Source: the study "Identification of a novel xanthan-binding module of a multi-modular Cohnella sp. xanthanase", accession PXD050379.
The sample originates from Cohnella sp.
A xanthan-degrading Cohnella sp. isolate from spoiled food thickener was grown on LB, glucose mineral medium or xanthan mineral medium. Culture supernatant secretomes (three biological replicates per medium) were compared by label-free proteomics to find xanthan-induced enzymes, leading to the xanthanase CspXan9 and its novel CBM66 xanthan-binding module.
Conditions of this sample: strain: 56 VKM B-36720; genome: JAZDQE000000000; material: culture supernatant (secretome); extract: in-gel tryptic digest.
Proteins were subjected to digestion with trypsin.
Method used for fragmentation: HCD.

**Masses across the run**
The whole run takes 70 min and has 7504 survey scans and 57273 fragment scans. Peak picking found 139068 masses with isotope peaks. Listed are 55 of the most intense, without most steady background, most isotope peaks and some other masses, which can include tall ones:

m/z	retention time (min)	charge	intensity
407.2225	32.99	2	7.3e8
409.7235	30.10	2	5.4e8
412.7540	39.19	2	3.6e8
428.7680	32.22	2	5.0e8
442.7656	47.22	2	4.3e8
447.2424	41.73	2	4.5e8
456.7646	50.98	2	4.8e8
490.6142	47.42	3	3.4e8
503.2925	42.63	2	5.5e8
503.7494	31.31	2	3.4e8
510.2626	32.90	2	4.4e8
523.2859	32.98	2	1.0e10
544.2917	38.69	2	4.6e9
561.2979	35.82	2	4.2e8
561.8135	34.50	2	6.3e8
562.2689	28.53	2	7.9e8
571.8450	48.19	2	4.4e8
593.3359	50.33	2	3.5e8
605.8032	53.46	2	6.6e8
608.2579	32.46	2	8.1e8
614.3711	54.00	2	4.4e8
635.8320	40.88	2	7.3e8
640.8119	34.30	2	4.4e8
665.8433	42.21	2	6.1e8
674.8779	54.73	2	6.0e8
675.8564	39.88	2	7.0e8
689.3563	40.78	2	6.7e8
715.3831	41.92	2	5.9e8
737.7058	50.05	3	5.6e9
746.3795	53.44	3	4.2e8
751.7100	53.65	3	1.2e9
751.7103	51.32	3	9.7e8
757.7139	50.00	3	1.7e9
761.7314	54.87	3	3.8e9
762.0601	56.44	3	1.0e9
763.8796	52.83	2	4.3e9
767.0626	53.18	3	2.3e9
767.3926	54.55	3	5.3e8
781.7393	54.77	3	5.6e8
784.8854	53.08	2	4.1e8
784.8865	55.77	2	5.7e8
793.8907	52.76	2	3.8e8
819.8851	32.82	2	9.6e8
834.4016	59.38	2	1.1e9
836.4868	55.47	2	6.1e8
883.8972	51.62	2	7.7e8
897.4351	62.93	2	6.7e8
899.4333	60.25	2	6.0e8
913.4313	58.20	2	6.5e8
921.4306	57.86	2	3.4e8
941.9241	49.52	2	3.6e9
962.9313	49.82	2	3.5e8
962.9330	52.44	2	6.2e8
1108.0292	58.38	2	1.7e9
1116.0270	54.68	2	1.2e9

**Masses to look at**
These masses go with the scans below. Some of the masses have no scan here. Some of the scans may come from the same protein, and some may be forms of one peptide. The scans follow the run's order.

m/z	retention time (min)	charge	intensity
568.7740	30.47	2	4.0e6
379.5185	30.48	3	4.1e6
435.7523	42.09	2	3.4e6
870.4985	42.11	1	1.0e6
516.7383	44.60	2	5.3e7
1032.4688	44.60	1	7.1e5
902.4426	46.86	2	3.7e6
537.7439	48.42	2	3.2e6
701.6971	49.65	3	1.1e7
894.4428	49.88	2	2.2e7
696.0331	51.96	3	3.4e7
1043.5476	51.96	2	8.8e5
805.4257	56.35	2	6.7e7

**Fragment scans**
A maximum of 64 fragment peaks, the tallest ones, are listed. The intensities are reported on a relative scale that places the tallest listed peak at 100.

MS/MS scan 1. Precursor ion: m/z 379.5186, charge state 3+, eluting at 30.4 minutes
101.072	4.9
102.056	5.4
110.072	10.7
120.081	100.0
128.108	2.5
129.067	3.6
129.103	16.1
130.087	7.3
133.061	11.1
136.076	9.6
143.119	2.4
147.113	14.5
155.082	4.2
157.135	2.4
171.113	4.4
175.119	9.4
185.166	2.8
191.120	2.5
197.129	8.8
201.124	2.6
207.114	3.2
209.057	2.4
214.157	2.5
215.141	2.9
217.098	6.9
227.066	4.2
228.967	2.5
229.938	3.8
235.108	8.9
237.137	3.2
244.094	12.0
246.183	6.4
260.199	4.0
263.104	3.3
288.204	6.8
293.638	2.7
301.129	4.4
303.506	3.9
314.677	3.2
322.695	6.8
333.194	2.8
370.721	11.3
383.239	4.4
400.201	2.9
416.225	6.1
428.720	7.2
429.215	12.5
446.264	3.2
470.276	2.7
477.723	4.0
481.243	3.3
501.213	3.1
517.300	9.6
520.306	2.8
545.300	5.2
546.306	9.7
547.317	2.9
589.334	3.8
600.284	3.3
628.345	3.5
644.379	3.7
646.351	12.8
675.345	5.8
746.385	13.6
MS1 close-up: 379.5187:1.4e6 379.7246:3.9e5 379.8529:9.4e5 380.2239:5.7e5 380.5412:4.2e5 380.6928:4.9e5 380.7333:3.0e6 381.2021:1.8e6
Proposed sequence: FDQAEYHVK (confident)
Explained peaks: 101.072 (imm(Q)), 102.056 (imm(E)), 110.072 (imm(H)), 120.081 (imm(F)), 129.103 (y1-H2O), 130.087 (y1-NH3), 136.076 (imm(Y)), 147.113 (y1), 235.108 (a2), 237.137 (internal HV), 244.094 (internal DQ), 246.183 (y2), 263.104 (b2), 301.129 (internal YH), 383.239 (y3), 400.201 (internal YHV), 428.720 (y7-H2O++), 429.215 (y7-NH3++), 501.213 (internal AEYH), 546.306 (y4), 675.345 (y5), 746.385 (y6)

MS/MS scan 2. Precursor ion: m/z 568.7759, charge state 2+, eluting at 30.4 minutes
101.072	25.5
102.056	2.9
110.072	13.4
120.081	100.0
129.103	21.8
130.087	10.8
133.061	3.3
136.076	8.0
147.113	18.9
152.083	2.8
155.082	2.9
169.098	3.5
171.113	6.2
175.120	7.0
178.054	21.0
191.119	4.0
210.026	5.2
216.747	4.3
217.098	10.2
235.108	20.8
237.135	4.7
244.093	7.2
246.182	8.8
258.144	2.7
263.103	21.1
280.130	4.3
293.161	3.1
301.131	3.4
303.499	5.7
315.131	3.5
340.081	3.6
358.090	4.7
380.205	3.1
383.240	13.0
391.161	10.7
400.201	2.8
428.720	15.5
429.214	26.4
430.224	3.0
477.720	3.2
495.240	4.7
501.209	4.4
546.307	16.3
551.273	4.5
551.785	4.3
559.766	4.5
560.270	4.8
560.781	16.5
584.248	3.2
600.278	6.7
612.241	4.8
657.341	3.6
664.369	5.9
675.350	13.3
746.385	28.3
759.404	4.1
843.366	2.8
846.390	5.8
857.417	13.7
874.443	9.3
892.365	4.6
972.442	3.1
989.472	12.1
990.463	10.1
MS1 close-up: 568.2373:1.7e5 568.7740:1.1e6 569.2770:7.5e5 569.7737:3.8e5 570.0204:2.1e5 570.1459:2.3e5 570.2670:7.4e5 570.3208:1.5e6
The same neutral mass as scan 1, in a different charge state and at about the same time. Shared peaks include that scan's b2, y1, y2, y3, y4, y5 and y6.
Proposed sequence: FDQAEYHVK (confident)
Explained peaks: 101.072 (imm(Q)), 102.056 (imm(E)), 110.072 (imm(H)), 120.081 (imm(F)), 129.103 (y1-H2O), 130.087 (y1-NH3), 136.076 (imm(Y)), 147.113 (y1), 235.108 (a2), 237.135 (internal HV), 244.093 (internal DQ), 246.182 (y2), 263.103 (b2), 301.131 (internal YH), 315.131 (internal DQA), 383.240 (y3), 391.161 (b3), 400.201 (internal YHV), 428.720 (y7-H2O++), 429.214 (y7-NH3++), 495.240 (y8++), 501.209 (internal AEYH), 546.307 (y4), 559.766 (p-H2O++), 560.270 (p-H2O++ 13C), 657.341 (y5-H2O), 675.350 (y5), 746.385 (y6), 857.417 (y7-NH3), 874.443 (y7), 972.442 (y8-NH3), 989.472 (y8)

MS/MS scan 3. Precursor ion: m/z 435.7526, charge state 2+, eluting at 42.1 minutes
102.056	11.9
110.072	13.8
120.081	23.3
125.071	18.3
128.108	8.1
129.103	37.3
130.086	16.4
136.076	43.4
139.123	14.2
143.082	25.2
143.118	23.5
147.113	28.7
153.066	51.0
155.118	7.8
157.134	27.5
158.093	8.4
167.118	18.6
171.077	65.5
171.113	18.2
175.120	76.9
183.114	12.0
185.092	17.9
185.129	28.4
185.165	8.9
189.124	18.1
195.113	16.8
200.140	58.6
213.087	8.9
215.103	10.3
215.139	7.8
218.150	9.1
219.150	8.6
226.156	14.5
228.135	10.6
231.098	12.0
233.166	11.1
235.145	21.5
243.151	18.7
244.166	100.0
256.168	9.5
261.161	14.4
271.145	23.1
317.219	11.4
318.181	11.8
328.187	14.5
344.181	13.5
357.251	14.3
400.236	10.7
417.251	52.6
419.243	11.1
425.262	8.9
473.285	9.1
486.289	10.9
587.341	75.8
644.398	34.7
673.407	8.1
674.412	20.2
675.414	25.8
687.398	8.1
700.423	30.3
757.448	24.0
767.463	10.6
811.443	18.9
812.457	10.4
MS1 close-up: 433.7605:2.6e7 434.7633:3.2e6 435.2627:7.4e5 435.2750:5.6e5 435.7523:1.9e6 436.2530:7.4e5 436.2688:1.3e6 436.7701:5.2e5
Proposed sequence: [Acetyl]-AGITELPK (probable)
Explained peaks: 102.056 (imm(E)), 129.103 (y1-H2O), 130.086 (y1-NH3), 143.082 (a2), 147.113 (y1), 153.066 (b2-H2O), 171.077 (b2), 226.156 (y2-H2O), 244.166 (y2), 256.168 (a3), 344.181 (internal ITE), 357.251 (y3), 486.289 (y4), 587.341 (y5), 700.423 (y6), 757.448 (y7)

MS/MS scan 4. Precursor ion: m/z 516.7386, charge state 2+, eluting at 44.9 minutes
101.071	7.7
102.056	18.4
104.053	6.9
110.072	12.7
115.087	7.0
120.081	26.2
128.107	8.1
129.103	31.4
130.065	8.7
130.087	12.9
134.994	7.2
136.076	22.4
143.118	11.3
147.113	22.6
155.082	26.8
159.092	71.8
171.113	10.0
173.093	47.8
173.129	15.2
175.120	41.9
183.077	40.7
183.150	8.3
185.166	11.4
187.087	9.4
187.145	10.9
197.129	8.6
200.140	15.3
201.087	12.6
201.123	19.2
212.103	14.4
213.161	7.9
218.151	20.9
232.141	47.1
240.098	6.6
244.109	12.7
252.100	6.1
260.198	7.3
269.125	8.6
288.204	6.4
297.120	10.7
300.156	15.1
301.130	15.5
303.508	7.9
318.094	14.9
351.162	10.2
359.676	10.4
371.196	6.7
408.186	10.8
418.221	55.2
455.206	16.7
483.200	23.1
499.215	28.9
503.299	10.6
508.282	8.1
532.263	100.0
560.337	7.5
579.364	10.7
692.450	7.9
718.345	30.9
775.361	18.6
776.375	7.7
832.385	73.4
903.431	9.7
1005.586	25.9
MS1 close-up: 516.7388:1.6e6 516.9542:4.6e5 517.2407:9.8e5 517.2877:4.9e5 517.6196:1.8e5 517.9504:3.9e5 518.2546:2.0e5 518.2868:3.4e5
Proposed sequence: EAGGWNWGR (confident)
Explained peaks: 102.056 (a1), 159.092 (imm(W)), 173.093 (a2), 175.120 (y1), 183.077 (b2-H2O), 201.087 (b2), 232.141 (y2), 240.098 (b3-H2O), 244.109 (internal GW), 297.120 (b4-H2O), 301.130 (internal WN), 351.162 (y5-NH3++), 359.676 (y5++), 408.186 (y7-NH3++), 418.221 (y3), 483.200 (b5-H2O), 532.263 (y4), 718.345 (y5), 775.361 (y6), 832.385 (y7), 903.431 (y8)

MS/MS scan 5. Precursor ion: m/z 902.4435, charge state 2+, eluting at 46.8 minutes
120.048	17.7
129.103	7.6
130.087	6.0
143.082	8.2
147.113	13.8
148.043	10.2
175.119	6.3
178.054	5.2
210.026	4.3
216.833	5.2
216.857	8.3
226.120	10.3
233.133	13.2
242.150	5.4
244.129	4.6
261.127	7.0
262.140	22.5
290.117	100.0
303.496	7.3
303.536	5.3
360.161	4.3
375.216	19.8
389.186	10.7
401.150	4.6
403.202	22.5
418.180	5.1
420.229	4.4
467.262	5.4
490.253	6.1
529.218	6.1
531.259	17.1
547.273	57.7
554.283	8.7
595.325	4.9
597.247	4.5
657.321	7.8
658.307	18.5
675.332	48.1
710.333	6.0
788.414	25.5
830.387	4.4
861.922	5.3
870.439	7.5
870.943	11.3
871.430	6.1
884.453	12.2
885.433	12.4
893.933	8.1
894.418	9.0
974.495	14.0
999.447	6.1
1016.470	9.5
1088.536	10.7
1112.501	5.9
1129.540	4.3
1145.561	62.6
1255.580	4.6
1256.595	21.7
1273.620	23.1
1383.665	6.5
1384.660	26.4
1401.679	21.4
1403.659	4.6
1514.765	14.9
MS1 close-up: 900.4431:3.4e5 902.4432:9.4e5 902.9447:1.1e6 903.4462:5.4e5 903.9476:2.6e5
Proposed sequence: AAM[Oxidation]IQQGNWIQGDIDK (confident)
Explained peaks: 129.103 (y1-H2O), 130.087 (y1-NH3), 143.082 (b2), 147.113 (y1), 226.120 (b3-CH4SO), 233.133 (internal M[Oxidation]I-CO), 242.150 (internal IQ), 244.129 (y2-H2O), 261.127 (internal M[Oxidation]I), 262.140 (y2), 290.117 (b3), 389.186 (internal M[Oxidation]IQ), 403.202 (b4), 467.262 (b5-CH4SO), 490.253 (y4), 531.259 (b5), 547.273 (y5), 595.325 (b6-CH4SO), 657.321 (y6-H2O), 658.307 (y6-NH3), 675.332 (y6), 788.414 (y7), 830.387 (b8), 870.439 (p-CH4SO++), 870.943 (p-CH4SO++ 13C), 893.933 (p-NH3++), 974.495 (y8), 999.447 (b9-NH3), 1016.470 (b9), 1088.536 (y9), 1129.540 (b10), 1145.561 (y10), 1256.595 (y11-NH3), 1273.620 (y11), 1383.665 (y12-H2O), 1384.660 (y12-NH3), 1401.679 (y12), 1514.765 (y13)

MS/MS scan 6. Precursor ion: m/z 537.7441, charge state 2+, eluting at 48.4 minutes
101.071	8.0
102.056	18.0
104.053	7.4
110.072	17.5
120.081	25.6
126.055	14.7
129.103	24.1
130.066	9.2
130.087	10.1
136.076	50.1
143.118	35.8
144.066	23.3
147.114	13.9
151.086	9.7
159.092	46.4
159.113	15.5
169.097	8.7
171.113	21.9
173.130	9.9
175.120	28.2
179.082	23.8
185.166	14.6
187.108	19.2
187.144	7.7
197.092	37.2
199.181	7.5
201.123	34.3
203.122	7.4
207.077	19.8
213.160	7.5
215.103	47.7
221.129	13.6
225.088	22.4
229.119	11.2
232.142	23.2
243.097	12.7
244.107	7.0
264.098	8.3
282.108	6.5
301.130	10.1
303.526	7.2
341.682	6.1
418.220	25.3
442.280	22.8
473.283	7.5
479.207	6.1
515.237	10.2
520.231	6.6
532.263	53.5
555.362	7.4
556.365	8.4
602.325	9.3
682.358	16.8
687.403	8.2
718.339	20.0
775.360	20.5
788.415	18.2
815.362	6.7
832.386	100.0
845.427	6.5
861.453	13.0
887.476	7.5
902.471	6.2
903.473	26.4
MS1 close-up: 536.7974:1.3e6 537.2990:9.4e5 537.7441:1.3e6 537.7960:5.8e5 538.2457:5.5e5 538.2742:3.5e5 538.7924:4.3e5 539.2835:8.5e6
Compared with scan 4, the neutral mass is about 42.01 Da heavier. Recurring here: scan 4's y1, y2, y3, y4, y5, y6 and y7. Shifted by that mass: that scan's b2 to 243.097.
Proposed sequence: [Acetyl]-EAGGWNWGR (likely)
Explained peaks: 102.056 (imm(E)), 144.066 (a1), 159.092 (imm(W)), 175.120 (y1), 215.103 (a2), 225.088 (b2-H2O), 232.142 (y2), 243.097 (b2), 282.108 (b3-H2O), 301.130 (internal GGW), 418.220 (y3), 515.237 (y4-NH3), 532.263 (y4), 718.339 (y5), 775.360 (y6), 815.362 (y7-NH3), 832.386 (y7)

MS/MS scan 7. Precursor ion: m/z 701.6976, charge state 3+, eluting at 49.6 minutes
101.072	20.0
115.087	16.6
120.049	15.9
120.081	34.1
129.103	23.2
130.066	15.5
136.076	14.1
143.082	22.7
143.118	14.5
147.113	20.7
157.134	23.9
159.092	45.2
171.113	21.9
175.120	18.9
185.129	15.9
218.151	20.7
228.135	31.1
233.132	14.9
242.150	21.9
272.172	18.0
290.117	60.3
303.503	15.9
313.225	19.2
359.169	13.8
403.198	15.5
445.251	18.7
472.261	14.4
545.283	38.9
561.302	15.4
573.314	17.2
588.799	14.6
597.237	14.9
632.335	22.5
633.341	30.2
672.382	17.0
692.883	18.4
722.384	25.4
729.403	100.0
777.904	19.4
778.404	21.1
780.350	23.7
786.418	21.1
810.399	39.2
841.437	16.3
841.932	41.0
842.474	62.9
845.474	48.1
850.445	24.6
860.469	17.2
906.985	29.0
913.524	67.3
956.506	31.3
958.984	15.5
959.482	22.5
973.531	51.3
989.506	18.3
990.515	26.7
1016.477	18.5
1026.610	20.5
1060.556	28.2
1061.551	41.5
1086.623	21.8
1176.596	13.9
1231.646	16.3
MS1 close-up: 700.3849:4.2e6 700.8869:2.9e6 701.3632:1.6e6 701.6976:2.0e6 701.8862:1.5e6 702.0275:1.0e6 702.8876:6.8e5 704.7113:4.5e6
Proposed sequence: AAM[Oxidation]IQQGNWIQGDIDKVAK picked at isotope +1 (confident)
Explained peaks: 101.072 (imm(Q)), 115.087 (a2), 129.103 (y1-H2O), 143.082 (b2), 147.113 (y1), 159.092 (imm(W)), 218.151 (y2), 290.117 (b3), 403.198 (b4), 722.384 (y13++), 777.904 (y14-NH3++), 778.404 (y14-NH3++ 13C), 786.418 (y14++), 841.437 (y15-H2O++), 841.932 (y15-NH3++), 845.474 (y8), 850.445 (y15++), 906.985 (y16++), 956.506 (y9-NH3), 973.531 (y9), 1016.477 (b9), 1086.623 (y10)

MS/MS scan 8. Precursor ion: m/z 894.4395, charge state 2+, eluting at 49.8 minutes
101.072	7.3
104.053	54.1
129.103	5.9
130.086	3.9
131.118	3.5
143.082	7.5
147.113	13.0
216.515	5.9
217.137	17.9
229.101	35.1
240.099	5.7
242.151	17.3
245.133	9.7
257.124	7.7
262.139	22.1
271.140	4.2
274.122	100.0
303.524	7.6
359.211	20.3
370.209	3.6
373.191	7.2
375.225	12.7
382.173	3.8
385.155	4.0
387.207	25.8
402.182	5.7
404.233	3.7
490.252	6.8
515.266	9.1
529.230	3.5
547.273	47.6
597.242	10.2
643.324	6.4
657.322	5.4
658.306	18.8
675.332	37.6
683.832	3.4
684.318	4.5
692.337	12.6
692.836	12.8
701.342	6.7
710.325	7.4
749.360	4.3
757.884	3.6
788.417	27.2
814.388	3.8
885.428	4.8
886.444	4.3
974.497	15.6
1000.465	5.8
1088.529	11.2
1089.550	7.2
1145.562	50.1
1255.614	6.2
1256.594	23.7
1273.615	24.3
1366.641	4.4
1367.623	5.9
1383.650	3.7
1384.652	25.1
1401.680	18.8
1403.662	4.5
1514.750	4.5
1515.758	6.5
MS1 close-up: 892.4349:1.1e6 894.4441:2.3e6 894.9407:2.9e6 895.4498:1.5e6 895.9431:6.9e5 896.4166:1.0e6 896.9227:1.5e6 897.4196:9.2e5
Against scan 5, the neutral mass is about 16.01 Da lighter. The peaks in common include that scan's y6, y7, y8, y9, y10, y11, y12 and y13. Shifted by that mass: scan 5's b8 to 814.388, b9 to 1000.465.
Proposed sequence: AAMIQQGNWIQGDIDK (probable)
Explained peaks: 101.072 (imm(Q)), 104.053 (imm(M)), 129.103 (y1-H2O), 130.086 (y1-NH3), 143.082 (b2), 147.113 (y1), 217.137 (internal MI-CO), 242.151 (internal IQ), 245.133 (internal MI), 257.124 (internal QQ), 262.139 (y2), 274.122 (b3), 359.211 (a4), 370.209 (internal IQQ), 373.191 (internal MIQ), 375.225 (y3), 387.207 (b4), 490.252 (y4), 515.266 (b5), 547.273 (y5), 643.324 (b6), 657.322 (y6-H2O), 658.306 (y6-NH3), 675.332 (y6), 692.337 (y12-H2O++), 692.836 (y12-NH3++), 701.342 (y12++), 757.884 (y13++), 788.417 (y7), 814.388 (b8), 974.497 (y8), 1000.465 (b9), 1088.529 (y9), 1145.562 (y10), 1255.614 (y11-H2O), 1256.594 (y11-NH3), 1273.615 (y11), 1384.652 (y12-NH3), 1401.680 (y12), 1514.750 (y13), 1515.758 (y13 13C)

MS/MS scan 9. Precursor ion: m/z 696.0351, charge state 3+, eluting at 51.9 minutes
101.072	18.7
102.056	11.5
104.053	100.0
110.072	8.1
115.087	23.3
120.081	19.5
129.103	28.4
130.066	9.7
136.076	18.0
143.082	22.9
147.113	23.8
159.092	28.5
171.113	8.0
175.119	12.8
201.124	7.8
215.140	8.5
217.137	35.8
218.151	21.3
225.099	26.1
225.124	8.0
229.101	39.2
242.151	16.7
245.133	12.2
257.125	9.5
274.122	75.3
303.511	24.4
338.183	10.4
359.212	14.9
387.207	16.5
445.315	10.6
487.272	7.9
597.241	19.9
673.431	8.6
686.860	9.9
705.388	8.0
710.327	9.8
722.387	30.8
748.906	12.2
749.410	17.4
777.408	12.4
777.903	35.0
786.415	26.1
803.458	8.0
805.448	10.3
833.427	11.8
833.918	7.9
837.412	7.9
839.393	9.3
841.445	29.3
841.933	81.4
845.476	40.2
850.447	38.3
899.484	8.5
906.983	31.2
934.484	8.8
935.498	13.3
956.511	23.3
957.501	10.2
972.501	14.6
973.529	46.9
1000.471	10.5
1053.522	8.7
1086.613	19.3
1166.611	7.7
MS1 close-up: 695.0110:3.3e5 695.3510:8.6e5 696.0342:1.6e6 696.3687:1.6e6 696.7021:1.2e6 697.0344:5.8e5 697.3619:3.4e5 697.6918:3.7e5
Relative to scan 8, this peptide measures about 298.22 Da heavier. Shared peaks include that scan's b2, b3, b4, b9 and y1. Moved by the same mass, divided by the ion's charge: that scan's y3 to 673.431 (y6 here), y5 to 845.476 (y8 here), y7 to 1086.613 (y10 here), y12++ to 850.447 (y15++ here), y13++ to 906.983 (y16++ here).
Proposed sequence: AAMIQQGNWIQGDIDKVAK (confident)
Explained peaks: 101.072 (imm(Q)), 104.053 (imm(M)), 115.087 (a2), 129.103 (y1-H2O), 143.082 (b2), 147.113 (y1), 159.092 (imm(W)), 171.113 (internal VA), 201.124 (y2-NH3), 217.137 (internal MI-CO), 218.151 (y2), 242.151 (internal IQ), 245.133 (internal MI), 257.125 (internal QQ), 274.122 (b3), 359.212 (a4), 387.207 (b4), 445.315 (y4), 487.272 (y9++), 673.431 (y6), 722.387 (y13++), 777.408 (y14-H2O++), 777.903 (y14-NH3++), 786.415 (y14++), 841.445 (y15-H2O++), 841.933 (y15-NH3++), 845.476 (y8), 850.447 (y15++), 906.983 (y16++), 956.511 (y9-NH3), 972.501 (y17++), 973.529 (y9), 1000.471 (b9), 1086.613 (y10)

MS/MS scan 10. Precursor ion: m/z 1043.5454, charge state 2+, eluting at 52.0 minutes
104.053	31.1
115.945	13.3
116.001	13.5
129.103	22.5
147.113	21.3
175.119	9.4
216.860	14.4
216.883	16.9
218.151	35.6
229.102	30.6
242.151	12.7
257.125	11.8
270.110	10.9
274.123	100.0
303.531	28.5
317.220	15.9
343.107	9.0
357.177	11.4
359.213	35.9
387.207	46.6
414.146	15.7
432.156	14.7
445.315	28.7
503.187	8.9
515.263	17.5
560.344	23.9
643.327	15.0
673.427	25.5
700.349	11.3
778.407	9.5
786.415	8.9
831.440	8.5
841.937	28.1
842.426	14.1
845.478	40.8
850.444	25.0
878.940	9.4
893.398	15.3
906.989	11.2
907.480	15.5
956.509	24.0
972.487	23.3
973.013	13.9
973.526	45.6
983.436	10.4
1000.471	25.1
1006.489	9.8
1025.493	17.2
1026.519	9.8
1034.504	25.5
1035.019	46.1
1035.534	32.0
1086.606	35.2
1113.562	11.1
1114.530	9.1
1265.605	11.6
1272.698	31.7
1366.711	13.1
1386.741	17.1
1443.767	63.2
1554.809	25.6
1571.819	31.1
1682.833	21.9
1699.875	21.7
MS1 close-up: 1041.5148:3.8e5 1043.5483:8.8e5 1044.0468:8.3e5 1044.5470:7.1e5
The same neutral mass as scan 9, at another charge and at about the same time. Recurring here: that scan's y4, y6, y8, y9, y10, y14++, y15++ and y16++.
Proposed sequence: AAMIQQGNWIQGDIDKVAK (confident)
Explained peaks: 104.053 (imm(M)), 129.103 (y1-H2O), 147.113 (y1), 218.151 (y2), 242.151 (internal IQ), 257.125 (internal QQ), 274.123 (b3), 317.220 (y3), 359.213 (a4), 387.207 (b4), 445.315 (y4), 515.263 (b5), 560.344 (y5), 643.327 (b6), 673.427 (y6), 700.349 (b7), 786.415 (y14++), 841.937 (y15-NH3++), 845.478 (y8), 850.444 (y15++), 906.989 (y16++), 956.509 (y9-NH3), 973.526 (y9), 983.436 (b9-NH3), 1000.471 (b9), 1035.019 (p-NH3++), 1086.606 (y10), 1113.562 (b10), 1272.698 (y11), 1386.741 (y12), 1443.767 (y13), 1554.809 (y14-NH3), 1571.819 (y14), 1682.833 (y15-NH3), 1699.875 (y15)

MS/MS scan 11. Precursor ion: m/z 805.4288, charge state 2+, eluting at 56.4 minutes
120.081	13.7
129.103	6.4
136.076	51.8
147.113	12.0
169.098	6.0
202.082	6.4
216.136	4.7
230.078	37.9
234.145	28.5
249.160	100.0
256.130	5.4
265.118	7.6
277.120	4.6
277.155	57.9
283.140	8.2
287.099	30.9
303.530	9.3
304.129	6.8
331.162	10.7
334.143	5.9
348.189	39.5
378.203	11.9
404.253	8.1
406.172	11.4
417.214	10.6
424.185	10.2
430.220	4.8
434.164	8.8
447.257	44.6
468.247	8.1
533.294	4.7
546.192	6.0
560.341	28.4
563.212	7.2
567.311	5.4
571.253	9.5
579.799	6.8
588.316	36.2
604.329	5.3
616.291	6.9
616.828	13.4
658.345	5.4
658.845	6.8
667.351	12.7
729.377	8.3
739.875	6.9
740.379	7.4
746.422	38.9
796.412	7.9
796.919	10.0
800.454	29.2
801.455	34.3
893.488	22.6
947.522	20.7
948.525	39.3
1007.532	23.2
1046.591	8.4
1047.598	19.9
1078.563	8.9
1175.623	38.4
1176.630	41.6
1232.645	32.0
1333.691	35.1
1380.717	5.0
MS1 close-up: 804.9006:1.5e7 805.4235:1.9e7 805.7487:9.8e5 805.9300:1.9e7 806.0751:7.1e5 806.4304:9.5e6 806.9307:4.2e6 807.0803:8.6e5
Proposed sequence: IYTGPANFWIVNSK (confident)
Explained peaks: 120.081 (imm(F)), 129.103 (y1-H2O), 136.076 (imm(Y)), 147.113 (y1), 169.098 (internal PA), 202.082 (internal NS), 216.136 (y2-H2O), 234.145 (y2), 249.160 (a2), 256.130 (internal TGP), 265.118 (internal YT), 277.155 (b2), 283.140 (internal PAN), 331.162 (y3-NH3), 348.189 (y3), 378.203 (b3), 417.214 (b4-H2O), 447.257 (y4), 560.341 (y5), 579.799 (y10-NH3++), 588.316 (y10++), 616.291 (internal PANFW), 616.828 (y11++), 658.345 (y12-H2O++), 658.845 (y12-H2O++ 13C), 667.351 (y12++), 729.377 (internal PANFWI), 739.875 (y13-H2O++), 740.379 (y13-H2O++ 13C), 746.422 (y6), 796.412 (p-H2O++), 796.919 (p-H2O++ 13C), 893.488 (y7), 1007.532 (y8), 1078.563 (y9), 1175.623 (y10), 1176.630 (y10 13C), 1232.645 (y11), 1333.691 (y12)

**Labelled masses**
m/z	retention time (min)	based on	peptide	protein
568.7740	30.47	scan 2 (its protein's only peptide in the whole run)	FDQAEYHVK	Cytochrome C oxidase subunit II (A0ABT6TJ86) (rests on one peptide)
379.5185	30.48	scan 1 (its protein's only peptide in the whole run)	FDQAEYHVK	Cytochrome C oxidase subunit II (A0ABT6TJ86) (rests on one peptide)
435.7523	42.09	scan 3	[Acetyl]-AGITELPK	Extracellular solute-binding protein (A0ABT6TP79)
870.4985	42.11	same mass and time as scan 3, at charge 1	[Acetyl]-AGITELPK	Extracellular solute-binding protein (A0ABT6TP79)
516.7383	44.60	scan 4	EAGGWNWGR	Extracellular solute-binding protein (A0ABT6TP79)
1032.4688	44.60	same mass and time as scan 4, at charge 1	EAGGWNWGR	Extracellular solute-binding protein (A0ABT6TP79)
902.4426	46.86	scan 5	AAM[Oxidation]IQQGNWIQGDIDK	Extracellular solute-binding protein (A0ABT6TP79)
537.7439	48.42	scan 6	[Acetyl]-EAGGWNWGR (uncertain)	Extracellular solute-binding protein (A0ABT6TP79), if the peptide is right
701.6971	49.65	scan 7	AAM[Oxidation]IQQGNWIQGDIDKVAK picked at isotope +1	Extracellular solute-binding protein (A0ABT6TP79)
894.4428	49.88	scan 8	AAMIQQGNWIQGDIDK	Extracellular solute-binding protein (A0ABT6TP79)
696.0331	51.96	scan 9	AAMIQQGNWIQGDIDKVAK	Extracellular solute-binding protein (A0ABT6TP79)
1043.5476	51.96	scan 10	AAMIQQGNWIQGDIDKVAK	Extracellular solute-binding protein (A0ABT6TP79)
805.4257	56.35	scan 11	IYTGPANFWIVNSK	Extracellular solute-binding protein (A0ABT6TP79)

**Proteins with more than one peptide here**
- Scans 3, 4, 5, 7, 8, 9, 10 and 11: 5 peptides of Extracellular solute-binding protein (KB449_26640, A0ABT6TP79, Cohnella hashimotonis). These scans cover residues 179-186, 285-303, 321-334 and 391-399 of its 439 residues. Scan 6 may belong here too.